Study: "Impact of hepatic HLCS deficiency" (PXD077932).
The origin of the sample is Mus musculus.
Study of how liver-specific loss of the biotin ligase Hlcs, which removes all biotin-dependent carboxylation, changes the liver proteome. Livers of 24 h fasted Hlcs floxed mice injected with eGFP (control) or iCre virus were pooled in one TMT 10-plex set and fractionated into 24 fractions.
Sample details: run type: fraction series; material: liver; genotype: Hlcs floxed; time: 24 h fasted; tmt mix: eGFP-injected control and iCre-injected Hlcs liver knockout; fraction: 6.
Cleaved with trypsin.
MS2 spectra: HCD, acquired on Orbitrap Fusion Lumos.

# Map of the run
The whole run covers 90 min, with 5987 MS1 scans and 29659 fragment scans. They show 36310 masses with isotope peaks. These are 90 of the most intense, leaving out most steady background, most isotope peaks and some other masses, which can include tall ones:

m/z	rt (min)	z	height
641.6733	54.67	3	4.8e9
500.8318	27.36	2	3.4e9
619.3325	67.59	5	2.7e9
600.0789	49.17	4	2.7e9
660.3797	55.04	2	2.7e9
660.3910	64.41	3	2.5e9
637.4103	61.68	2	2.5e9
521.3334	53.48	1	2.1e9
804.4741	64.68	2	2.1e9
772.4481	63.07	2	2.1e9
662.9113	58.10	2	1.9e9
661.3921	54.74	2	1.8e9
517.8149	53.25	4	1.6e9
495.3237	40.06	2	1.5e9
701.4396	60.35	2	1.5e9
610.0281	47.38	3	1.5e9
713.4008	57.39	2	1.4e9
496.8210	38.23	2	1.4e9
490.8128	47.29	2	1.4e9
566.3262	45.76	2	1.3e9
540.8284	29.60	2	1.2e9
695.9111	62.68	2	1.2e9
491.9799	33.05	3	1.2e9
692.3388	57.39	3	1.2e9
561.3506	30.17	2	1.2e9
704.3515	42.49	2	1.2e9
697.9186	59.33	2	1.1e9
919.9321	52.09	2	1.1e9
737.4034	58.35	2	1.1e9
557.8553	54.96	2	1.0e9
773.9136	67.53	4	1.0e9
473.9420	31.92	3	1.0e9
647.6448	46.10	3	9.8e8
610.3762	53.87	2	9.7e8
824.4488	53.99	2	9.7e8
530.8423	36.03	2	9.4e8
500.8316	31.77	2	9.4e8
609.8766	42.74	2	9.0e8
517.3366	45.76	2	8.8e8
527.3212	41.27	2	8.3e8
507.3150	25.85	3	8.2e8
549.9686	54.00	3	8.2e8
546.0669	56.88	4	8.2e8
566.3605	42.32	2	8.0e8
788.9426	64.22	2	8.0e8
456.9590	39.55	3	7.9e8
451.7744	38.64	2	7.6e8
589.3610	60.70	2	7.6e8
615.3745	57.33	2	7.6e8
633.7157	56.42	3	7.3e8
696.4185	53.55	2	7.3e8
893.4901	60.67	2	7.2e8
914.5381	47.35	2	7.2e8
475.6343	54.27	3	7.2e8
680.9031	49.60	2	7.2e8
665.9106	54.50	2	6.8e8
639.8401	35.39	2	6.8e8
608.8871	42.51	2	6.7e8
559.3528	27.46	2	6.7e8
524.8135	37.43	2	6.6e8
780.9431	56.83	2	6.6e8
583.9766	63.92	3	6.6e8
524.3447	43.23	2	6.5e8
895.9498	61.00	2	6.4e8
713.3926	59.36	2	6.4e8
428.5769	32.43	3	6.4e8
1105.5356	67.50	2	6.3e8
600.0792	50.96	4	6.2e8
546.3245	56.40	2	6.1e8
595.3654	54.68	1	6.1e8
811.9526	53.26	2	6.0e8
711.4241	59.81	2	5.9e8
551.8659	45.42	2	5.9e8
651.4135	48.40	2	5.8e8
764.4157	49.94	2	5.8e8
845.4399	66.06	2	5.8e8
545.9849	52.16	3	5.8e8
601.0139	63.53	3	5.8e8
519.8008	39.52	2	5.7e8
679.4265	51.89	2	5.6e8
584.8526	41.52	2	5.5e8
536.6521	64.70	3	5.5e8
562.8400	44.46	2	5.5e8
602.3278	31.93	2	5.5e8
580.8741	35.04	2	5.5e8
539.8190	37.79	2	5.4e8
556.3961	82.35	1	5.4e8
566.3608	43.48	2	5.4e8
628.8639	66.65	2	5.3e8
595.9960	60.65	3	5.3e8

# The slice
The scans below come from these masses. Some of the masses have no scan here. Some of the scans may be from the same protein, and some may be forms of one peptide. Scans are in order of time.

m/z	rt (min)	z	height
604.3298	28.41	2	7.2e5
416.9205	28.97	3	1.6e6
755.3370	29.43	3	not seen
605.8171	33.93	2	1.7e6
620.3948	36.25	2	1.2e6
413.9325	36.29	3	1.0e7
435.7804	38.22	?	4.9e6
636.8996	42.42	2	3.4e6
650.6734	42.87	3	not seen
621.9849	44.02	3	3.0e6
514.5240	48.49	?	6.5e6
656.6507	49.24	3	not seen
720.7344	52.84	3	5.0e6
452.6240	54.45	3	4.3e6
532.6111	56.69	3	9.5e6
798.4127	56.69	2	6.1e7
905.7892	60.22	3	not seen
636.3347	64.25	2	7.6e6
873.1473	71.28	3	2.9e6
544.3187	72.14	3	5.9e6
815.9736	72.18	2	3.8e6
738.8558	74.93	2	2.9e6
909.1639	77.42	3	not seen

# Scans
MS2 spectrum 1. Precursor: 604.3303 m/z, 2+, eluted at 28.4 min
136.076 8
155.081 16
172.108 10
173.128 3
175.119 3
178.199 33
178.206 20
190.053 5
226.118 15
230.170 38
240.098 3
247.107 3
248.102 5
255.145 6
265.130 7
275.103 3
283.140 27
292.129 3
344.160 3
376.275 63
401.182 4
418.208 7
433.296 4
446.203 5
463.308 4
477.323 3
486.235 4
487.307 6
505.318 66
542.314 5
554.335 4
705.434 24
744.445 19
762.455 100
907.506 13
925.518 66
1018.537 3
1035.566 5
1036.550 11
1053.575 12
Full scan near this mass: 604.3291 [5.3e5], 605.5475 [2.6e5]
Candidates, best first:
1) GPQYGTVEK[TMT6plex] - confident
Annotation:
mz,ion
762.455,y5
505.318,y2
925.518,y6
376.275,y1
230.170,intact tag
283.140,b3
705.434,y4
744.445,y5-H2O
155.081,b2
226.118,internal PQ
907.506,y6-H2O
1053.575,y7
1036.550,y7-NH3
136.076,immonium Y
418.208,a4
265.130,b3-H2O
487.307,y2-H2O
255.145,a3
1035.566,y7-H2O
446.203,b4
292.129,internal QY

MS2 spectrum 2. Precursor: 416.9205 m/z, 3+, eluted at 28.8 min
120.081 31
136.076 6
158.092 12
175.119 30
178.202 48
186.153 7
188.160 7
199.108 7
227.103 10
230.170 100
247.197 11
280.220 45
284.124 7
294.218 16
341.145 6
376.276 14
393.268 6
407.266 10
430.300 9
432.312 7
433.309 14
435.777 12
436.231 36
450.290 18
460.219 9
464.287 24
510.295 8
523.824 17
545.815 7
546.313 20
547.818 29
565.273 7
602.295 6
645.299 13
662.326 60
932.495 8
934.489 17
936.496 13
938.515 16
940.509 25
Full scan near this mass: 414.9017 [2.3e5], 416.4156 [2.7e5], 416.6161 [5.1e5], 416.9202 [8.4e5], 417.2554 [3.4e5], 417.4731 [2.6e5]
Candidates, best first:
1) [TMT6plex]-K[TMT6plex]PEGGFR - confident
Annotation:
mz,ion
230.170,intact tag
662.326,y6
436.231,y4
120.081,immonium F
175.119,y1
464.287,b5²⁺
294.218,b1²⁺
645.299,y6-NH3
158.092,y1-NH3
435.777,b4²⁺
407.266,b3²⁺
565.273,y5
284.124,internal PEG
341.145,internal PEGG

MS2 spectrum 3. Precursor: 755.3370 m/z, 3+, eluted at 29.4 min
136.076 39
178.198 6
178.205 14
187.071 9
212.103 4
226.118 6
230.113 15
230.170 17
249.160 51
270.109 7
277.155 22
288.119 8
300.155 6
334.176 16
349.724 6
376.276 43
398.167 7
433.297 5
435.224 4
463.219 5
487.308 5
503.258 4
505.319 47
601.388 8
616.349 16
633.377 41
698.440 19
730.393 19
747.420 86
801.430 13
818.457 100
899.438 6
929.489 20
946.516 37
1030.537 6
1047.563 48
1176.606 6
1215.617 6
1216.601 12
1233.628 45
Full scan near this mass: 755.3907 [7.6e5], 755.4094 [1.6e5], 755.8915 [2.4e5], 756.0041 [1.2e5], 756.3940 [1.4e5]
Candidates, best first:
1) ADSYDRGDLENQM[Oxidation]HIAEQR - tentative
Annotation:
mz,ion
136.076,immonium Y
616.349,y5
187.071,b2
300.155,y5-NH3²⁺
503.258,y4

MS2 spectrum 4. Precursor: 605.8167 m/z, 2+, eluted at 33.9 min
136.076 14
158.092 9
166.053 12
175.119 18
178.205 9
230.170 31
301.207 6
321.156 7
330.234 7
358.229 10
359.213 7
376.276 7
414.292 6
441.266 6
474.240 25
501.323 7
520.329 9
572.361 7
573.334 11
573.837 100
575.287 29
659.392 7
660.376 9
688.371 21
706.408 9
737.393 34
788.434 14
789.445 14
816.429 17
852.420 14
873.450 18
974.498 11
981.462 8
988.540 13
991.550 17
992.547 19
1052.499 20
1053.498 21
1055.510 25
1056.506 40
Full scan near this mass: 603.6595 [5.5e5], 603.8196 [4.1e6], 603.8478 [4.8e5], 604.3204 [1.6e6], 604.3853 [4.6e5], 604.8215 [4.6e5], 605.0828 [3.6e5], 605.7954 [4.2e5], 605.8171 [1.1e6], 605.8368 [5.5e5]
Candidates, best first:
1) [TMT6plex]-EDTIQGYR - confident
Annotation:
mz,ion
737.393,y6
230.170,intact tag
575.287,b3
474.240,b2
688.371,b4
175.119,y1
873.450,b6
816.429,b5
136.076,immonium Y
852.420,y7
788.434,a5
660.376,a4
158.092,y1-NH3
321.156,y2-NH3
359.213,b1

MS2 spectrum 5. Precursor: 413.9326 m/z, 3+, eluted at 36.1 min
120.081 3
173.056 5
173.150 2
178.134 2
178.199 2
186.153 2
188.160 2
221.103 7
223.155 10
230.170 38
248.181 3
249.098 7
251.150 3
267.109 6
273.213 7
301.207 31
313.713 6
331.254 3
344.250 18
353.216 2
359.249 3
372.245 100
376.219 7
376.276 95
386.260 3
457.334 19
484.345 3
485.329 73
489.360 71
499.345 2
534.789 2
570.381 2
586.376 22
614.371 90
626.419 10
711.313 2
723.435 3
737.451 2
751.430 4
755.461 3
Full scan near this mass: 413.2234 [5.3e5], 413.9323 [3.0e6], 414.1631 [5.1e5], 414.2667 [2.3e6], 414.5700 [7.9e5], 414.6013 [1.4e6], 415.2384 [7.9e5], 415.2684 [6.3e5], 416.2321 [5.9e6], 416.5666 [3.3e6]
Candidates, best first:
1) [TMT6plex]-AAIEHIK[TMT6plex] - confident
Annotation:
mz,ion
372.245,b2
376.276,y1
614.371,b4
485.329,b3
489.360,y2
230.170,intact tag
301.207,b1
586.376,a4
457.334,a3
344.250,a2
626.419,y3
223.155,internal HI-CO
376.219,b5²⁺
249.098,internal EH-H2O
273.213,a1
313.713,y3²⁺
267.109,internal EH
751.430,b5
723.435,a5
251.150,internal HI
359.249,y1-NH3
755.461,y4
737.451,y4-H2O

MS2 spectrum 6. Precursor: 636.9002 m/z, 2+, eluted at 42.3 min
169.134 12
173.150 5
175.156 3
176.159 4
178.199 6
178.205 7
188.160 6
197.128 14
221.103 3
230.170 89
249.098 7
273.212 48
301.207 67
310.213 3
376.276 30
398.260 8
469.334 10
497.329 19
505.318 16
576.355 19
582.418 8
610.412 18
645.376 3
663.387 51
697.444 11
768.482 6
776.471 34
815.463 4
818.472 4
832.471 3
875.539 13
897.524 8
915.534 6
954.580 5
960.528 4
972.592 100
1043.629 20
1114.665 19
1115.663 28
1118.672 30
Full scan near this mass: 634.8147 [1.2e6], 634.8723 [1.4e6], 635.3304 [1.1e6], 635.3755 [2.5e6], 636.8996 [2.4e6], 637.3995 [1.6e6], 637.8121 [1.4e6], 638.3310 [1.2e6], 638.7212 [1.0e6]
Candidates, best first:
1) [TMT6plex]-APVISAEK[TMT6plex] - confident
Annotation:
mz,ion
972.592,y7
230.170,intact tag
301.207,b1
663.387,y4
273.212,a1
776.471,y5
376.276,y1
576.355,y3
497.329,b3
610.412,b4
505.318,y2
197.128,internal PV
875.539,y6
169.134,internal PV-CO
697.444,b5
469.334,a3
897.524,b7
398.260,b2
582.418,a4
768.482,b6
954.580,y7-H2O
645.376,y4-H2O
310.213,internal PVI

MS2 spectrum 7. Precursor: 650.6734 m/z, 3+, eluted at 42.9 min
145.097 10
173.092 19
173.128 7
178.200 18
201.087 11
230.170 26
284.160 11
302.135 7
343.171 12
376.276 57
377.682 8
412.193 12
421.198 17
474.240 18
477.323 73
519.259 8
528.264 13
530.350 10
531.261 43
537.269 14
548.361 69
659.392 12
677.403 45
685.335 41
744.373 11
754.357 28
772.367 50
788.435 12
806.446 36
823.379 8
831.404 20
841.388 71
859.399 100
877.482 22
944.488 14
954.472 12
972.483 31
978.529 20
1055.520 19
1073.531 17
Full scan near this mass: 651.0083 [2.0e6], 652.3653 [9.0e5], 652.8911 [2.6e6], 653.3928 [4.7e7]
Candidates, best first:
1) [TMT6plex]-DEGPGSSITAEEATK[TMT6plex] - confident
Annotation:
mz,ion
859.399,b7
477.323,y2
841.388,b7-H2O
548.361,y3
376.276,y1
772.367,b6
677.403,y4
531.261,b3
685.335,b5
806.446,y5
972.483,b8
754.357,b6-H2O
230.170,intact tag
877.482,y6
831.404,a7
978.529,y7
173.092,internal TA
1055.520,b9-H2O
474.240,b2
1073.531,b9
944.488,a8
788.435,y5-H2O
954.472,b8-H2O
659.392,y4-H2O
744.373,a6
201.087,internal AE
530.350,y3-H2O
145.097,internal TA-CO
302.135,internal TAE

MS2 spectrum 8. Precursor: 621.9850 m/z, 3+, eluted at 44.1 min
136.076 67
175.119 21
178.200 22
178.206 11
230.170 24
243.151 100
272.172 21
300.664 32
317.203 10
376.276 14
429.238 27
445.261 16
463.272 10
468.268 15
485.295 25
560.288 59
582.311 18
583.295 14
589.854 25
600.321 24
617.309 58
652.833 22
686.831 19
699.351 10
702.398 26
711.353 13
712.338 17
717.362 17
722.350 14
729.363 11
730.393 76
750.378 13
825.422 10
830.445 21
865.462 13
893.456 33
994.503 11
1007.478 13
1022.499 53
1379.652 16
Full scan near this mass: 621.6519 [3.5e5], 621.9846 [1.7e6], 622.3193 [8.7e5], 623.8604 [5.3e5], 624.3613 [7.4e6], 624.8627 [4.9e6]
Candidates, best first:
1) [TMT6plex]-RINEDQEEEAVFR - fairly confident
Annotation:
mz,ion
429.238,b5²⁺
230.170,intact tag
175.119,y1
686.831,b9²⁺
722.350,b10²⁺
1007.478,y8
750.378,y6

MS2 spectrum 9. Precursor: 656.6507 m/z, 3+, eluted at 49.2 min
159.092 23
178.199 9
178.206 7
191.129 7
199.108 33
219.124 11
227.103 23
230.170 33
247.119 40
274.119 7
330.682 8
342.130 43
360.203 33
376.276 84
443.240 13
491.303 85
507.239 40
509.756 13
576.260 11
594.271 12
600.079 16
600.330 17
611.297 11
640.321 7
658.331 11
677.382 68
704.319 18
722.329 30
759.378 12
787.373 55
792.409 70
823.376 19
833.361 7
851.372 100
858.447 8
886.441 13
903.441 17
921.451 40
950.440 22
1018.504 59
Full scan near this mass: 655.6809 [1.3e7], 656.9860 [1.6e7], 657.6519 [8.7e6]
Candidates, best first:
1) [TMT6plex]-LENTMEAVENSM[Oxidation]AQR - tentative
Annotation:
mz,ion
851.372,y7
1018.504,b7
787.373,y7-CH4SO
230.170,intact tag
722.329,y6
950.440,y8
704.319,y6-H2O
886.441,y8-CH4SO
658.331,y6-CH4SO
833.361,y7-H2O

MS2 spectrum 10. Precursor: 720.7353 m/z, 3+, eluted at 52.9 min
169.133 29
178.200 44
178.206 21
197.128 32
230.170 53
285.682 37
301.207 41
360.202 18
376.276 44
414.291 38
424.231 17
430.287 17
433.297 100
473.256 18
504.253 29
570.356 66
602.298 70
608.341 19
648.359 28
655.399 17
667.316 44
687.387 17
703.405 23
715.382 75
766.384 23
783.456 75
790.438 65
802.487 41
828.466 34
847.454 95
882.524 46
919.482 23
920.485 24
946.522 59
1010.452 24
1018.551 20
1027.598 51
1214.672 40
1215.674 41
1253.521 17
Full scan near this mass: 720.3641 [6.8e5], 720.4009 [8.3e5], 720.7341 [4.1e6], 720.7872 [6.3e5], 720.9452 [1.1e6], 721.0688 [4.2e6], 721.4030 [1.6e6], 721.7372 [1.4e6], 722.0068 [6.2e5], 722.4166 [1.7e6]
Candidates, best first:
1) [TMT6plex]-SIM[Oxidation]AAAGVPVVEGYHGK[TMT6plex] - confident
Annotation:
mz,ion
433.297,y2
847.454,b7
783.456,b7-CH4SO
570.356,y3
790.438,b6
946.522,b8
230.170,intact tag
882.524,b8-CH4SO
376.276,y1
1215.674,y9 13C
1214.672,y9
285.682,y3²⁺
648.359,b4
920.485,y6 13C
919.482,y6
1018.551,y7
655.399,b5-CH4SO
430.287,b2

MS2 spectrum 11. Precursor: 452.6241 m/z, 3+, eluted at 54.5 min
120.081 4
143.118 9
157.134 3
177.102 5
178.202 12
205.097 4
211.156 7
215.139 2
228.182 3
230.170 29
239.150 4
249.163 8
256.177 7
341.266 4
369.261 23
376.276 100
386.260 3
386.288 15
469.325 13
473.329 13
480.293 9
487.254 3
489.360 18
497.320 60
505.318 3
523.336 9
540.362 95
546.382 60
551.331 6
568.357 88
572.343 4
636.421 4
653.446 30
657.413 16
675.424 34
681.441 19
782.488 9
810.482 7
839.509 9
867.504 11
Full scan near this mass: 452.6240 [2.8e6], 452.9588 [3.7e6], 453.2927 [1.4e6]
Candidates, best first:
1) RVLQALEGLK[TMT6plex] - confident
Annotation:
mz,ion
376.276,y1
540.362,a5
568.357,b5
497.320,b4
546.382,y3
675.424,y4
653.446,a6
230.170,intact tag
369.261,b3
681.441,b6
489.360,y2
657.413,y4-H2O
469.325,a4
867.504,b8
480.293,b4-NH3
782.488,a7
839.509,a8
249.163,b4²⁺
810.482,b7
256.177,b2
551.331,b5-NH3
341.266,a3
120.081,b2-NH3²⁺
239.150,b2-NH3
228.182,a2

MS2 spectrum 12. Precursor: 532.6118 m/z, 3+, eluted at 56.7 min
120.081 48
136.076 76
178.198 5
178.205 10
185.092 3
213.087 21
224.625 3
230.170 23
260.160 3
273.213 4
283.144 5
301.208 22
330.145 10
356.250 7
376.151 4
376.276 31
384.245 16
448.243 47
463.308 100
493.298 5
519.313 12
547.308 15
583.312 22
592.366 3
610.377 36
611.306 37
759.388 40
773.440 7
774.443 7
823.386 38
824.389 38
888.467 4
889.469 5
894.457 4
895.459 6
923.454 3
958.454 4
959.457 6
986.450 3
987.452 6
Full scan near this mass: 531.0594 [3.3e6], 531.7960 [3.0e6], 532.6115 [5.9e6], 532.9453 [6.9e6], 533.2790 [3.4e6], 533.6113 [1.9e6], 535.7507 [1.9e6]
Candidates, best first:
1) [TMT6plex]-AM[Oxidation]YPDYFSK[TMT6plex] - confident
Annotation:
mz,ion
463.308,y2
136.076,immonium Y
120.081,immonium F
448.243,b2
759.388,b5-CH4SO
824.389,b5 13C
823.386,b5
611.306,b3
610.377,y3
376.276,y1
230.170,intact tag
301.208,b1
583.312,a3
213.087,internal PD
384.245,b2-CH4SO
547.308,b3-CH4SO
773.440,y4
889.469,y5 13C
888.467,y5
376.151,internal YPD
958.454,a6
273.213,a1
185.092,internal PD-CO
986.450,b6
592.366,y3-H2O

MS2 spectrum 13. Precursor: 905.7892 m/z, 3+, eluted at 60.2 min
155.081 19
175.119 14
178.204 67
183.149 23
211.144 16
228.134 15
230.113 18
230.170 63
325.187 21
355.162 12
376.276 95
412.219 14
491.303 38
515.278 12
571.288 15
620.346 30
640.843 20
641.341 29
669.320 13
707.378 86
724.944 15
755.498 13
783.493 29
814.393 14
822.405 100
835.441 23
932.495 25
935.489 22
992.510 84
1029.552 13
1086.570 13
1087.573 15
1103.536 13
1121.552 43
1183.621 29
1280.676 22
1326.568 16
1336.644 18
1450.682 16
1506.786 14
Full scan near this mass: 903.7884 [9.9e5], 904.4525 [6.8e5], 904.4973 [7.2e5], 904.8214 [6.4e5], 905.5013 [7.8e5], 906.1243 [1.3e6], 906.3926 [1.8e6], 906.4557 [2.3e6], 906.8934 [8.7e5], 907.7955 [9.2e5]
Candidates, best first:
1) TQDGVALEIQPLNSQEGLDSEDK[TMT6plex] - confident
Annotation:
mz,ion
822.405,y5
376.276,y1
707.378,y4
992.510,y7
230.170,intact tag
1121.552,y8
491.303,y2
620.346,y3
183.149,internal PL-CO
935.489,y6
325.187,internal PLN
230.113,b2
1336.644,y10
211.144,internal PL
1450.682,y11
228.134,internal LN
814.393,b8
412.219,internal PLNS
669.320,internal PLNSQE
1103.536,y8-H2O

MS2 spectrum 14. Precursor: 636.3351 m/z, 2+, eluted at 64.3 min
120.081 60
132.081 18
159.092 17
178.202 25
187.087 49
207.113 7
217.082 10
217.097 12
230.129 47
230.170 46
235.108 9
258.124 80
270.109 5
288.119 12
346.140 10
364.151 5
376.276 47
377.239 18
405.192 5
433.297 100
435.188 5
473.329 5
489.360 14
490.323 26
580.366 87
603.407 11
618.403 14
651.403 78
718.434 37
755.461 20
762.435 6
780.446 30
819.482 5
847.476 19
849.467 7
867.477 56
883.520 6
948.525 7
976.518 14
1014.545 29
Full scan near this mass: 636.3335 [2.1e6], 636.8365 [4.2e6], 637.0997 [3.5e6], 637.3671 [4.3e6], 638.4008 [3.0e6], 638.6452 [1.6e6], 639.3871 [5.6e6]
Candidates, best first:
1) AWFSEAFGK[TMT6plex] - confident
Annotation:
mz,ion
433.297,y2
580.366,y3
258.124,b2
651.403,y4
120.081,immonium F
867.477,y6
230.129,a2
376.276,y1
230.170,intact tag
780.446,y5
1014.545,y7
159.092,immonium W
288.119,internal SEA
217.097,internal FS-H2O
346.140,internal FSE-H2O
217.082,internal SE
235.108,internal FS
849.467,y6-H2O
207.113,internal FS-CO
762.435,y5-H2O
405.192,b3
435.188,internal FSEA
270.109,internal SEA-H2O
364.151,internal FSE

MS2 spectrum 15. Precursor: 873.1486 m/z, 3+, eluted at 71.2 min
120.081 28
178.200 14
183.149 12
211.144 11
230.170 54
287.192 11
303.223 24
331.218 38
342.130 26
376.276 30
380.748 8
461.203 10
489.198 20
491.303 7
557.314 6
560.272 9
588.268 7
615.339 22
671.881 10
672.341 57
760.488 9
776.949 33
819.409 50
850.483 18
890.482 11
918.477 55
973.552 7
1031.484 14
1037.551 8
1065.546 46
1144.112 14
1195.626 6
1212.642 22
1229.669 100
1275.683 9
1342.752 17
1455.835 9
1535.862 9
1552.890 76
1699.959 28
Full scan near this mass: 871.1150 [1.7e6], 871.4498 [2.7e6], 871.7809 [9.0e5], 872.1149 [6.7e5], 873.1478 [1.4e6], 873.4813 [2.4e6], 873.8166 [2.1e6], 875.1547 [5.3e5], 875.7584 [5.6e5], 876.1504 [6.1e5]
Candidates, best first:
1) [TMT6plex]-TPEDFVFPLLPNEELRDK[TMT6plex] - confident
Annotation:
mz,ion
1229.669,y8
1552.890,y11
672.341,b4
918.477,b6
230.170,intact tag
819.409,b5
1065.546,b7
331.218,b1
776.949,y11²⁺
376.276,y1
120.081,immonium F
1699.959,y12
342.130,internal PED
303.223,a1
615.339,y8²⁺
1212.642,y8-NH3
489.198,internal PEDF
850.483,y12²⁺
1342.752,y9
1144.112,y17²⁺
183.149,internal PL-CO
890.482,a6
211.144,internal PL
671.881,y9²⁺
1455.835,y10
1275.683,b9
760.488,y4
1535.862,y11-NH3
1037.551,a7
380.748,y4²⁺
588.268,internal PEDFV
973.552,y14²⁺
491.303,y2
557.314,b3

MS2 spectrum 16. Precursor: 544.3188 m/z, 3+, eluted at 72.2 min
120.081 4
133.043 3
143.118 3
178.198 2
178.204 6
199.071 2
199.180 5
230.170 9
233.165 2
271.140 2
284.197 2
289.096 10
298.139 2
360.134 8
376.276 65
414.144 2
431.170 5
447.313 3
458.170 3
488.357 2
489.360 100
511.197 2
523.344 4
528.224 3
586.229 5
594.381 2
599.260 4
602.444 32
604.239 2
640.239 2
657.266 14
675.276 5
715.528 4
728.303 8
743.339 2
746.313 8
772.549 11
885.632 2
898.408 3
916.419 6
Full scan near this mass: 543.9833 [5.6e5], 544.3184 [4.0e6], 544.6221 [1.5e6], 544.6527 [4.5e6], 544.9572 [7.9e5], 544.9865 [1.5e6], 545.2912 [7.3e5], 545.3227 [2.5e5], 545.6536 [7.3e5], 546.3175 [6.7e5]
Candidates, best first:
1) ESVC[Carbamidomethyl]QAALGLILK[TMT6plex] - confident
Annotation:
mz,ion
489.360,y2
376.276,y1
602.444,y3
657.266,b6-H2O
772.549,y5
289.096,internal C[Carbamidomethyl]Q
230.170,intact tag
728.303,b7-H2O
746.313,b7
360.134,internal C[Carbamidomethyl]QA
916.419,b9
431.170,internal C[Carbamidomethyl]QAA
586.229,b5-H2O
675.276,b6
715.528,y4
898.408,b9-H2O
133.043,immonium C(cam)
458.170,b4-H2O
199.071,b2-H2O
885.632,y6
604.239,b5
284.197,internal LGL
298.139,b3-H2O
271.140,internal QAA

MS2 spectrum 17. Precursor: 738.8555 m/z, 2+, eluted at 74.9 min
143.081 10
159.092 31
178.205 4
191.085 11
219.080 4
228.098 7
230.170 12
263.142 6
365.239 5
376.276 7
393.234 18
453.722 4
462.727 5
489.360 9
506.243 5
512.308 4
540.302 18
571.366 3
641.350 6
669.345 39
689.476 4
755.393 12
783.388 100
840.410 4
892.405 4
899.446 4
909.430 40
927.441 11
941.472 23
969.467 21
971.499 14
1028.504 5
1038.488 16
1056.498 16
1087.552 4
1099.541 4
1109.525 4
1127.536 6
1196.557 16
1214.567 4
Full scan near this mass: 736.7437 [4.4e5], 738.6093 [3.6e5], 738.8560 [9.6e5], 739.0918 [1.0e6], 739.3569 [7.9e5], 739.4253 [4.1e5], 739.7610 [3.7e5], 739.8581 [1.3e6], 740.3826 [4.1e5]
Candidates, best first:
1) [TMT6plex]-YFENWSASMI - confident
Annotation:
mz,ion
783.388,b4
669.345,b3
159.092,immonium W
941.472,a5
969.467,b5
540.302,b2
393.234,b1
1196.557,b8-H2O
1056.498,b6
1038.488,b6-H2O
230.170,intact tag
755.393,a4
191.085,internal SM-CO
263.142,y2
641.350,a3
1127.536,b7
1028.504,a6
365.239,a1
1214.567,b8
512.308,a2
1109.525,b7-H2O
1099.541,a7
219.080,internal SM

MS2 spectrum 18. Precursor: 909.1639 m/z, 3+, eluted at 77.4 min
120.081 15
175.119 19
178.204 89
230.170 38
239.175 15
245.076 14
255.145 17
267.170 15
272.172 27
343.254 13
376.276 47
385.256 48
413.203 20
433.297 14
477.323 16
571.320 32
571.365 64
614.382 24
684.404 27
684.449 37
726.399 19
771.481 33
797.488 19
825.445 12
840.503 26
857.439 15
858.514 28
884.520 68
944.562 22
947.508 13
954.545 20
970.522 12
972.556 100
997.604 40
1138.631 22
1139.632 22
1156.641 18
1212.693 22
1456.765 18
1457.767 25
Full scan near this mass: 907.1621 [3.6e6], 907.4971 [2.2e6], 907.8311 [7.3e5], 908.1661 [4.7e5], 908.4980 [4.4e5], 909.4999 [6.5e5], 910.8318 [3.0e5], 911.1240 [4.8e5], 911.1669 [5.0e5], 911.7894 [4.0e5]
Candidates, best first:
1) [TMT6plex]-LLDLSSNPSIDESQLSLIADLPR - confident
Annotation:
mz,ion
972.556,b7
884.520,y8
571.365,b3
385.256,y3
997.604,y9
230.170,intact tag
684.449,b4
771.481,b5
571.320,y5
858.514,b6
684.404,y6
272.172,y2
840.503,b6-H2O
1457.767,y13 13C
944.562,a7
1212.693,y11
1139.632,b9-H2O 13C
1138.631,b9-H2O
954.545,b7-H2O
413.203,internal PSID
175.119,y1
797.488,y7
1456.765,y13
1156.641,b9
255.145,y2-NH3
245.076,internal DE
343.254,b1

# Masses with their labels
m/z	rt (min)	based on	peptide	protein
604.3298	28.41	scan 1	GPQYGTVEK[TMT6plex]	Pacsin2
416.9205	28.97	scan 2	[TMT6plex]-K[TMT6plex]PEGGFR	Atp2b4
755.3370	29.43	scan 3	ADSYDRGDLENQM[Oxidation]HIAEQR (uncertain)	Arih2, if the peptide is right
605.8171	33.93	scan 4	[TMT6plex]-EDTIQGYR	Xrcc5
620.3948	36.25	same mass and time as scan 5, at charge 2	[TMT6plex]-AAIEHIK[TMT6plex]	Apoc1
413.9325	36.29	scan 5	[TMT6plex]-AAIEHIK[TMT6plex]	Apoc1
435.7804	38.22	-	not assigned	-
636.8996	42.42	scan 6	[TMT6plex]-APVISAEK[TMT6plex]	Tuba1a (or a close relative)
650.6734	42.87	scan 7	[TMT6plex]-DEGPGSSITAEEATK[TMT6plex]	Xrcc5
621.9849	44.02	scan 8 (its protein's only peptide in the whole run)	[TMT6plex]-RINEDQEEEAVFR	Engase (rests on one peptide)
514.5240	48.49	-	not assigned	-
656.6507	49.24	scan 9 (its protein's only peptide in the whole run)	[TMT6plex]-LENTMEAVENSM[Oxidation]AQR (uncertain)	Gdpd3, if the peptide is right (rests on one peptide)
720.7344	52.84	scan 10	[TMT6plex]-SIM[Oxidation]AAAGVPVVEGYHGK[TMT6plex]	Mccc1
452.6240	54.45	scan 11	RVLQALEGLK[TMT6plex]	Rps19
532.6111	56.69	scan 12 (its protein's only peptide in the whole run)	[TMT6plex]-AM[Oxidation]YPDYFSK[TMT6plex]	Ndufb9 (rests on one peptide)
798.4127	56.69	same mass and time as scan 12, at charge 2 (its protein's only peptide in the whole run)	[TMT6plex]-AM[Oxidation]YPDYFSK[TMT6plex]	Ndufb9 (rests on one peptide)
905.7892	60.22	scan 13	TQDGVALEIQPLNSQEGLDSEDK[TMT6plex]	Atp2b4
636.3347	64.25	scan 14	AWFSEAFGK[TMT6plex]	Apoc1
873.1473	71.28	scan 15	[TMT6plex]-TPEDFVFPLLPNEELRDK[TMT6plex]	Arih2
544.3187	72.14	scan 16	ESVC[Carbamidomethyl]QAALGLILK[TMT6plex]	Mccc1
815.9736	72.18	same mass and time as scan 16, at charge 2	ESVC[Carbamidomethyl]QAALGLILK[TMT6plex]	Mccc1
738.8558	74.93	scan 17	[TMT6plex]-YFENWSASMI	Mtco2
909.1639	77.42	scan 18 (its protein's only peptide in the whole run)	[TMT6plex]-LLDLSSNPSIDESQLSLIADLPR	Tbce (rests on one peptide)

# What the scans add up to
- Scans 2 and 13: 2 peptides of Plasma membrane calcium-transporting ATPase 4 (Atp2b4, Q6Q477). These scans cover residues 316-338 and 582-588 of its 1205 residues.
- Scans 4 and 7: 2 peptides of X-ray repair cross-complementing protein 5 (Xrcc5, P27641). These scans cover residues 308-315 and 690-704 of its 732 residues.
- Scans 5 and 14: 2 peptides of Apolipoprotein C-I (Apoc1, P34928). These scans cover residues 54-60 and 70-78 of its 88 residues.
- Scans 10 and 16: 2 peptides of Methylcrotonoyl-CoA carboxylase subunit alpha, mitochondrial (Mccc1, Q99MR8). These scans cover residues 164-180 and 502-514 of its 717 residues.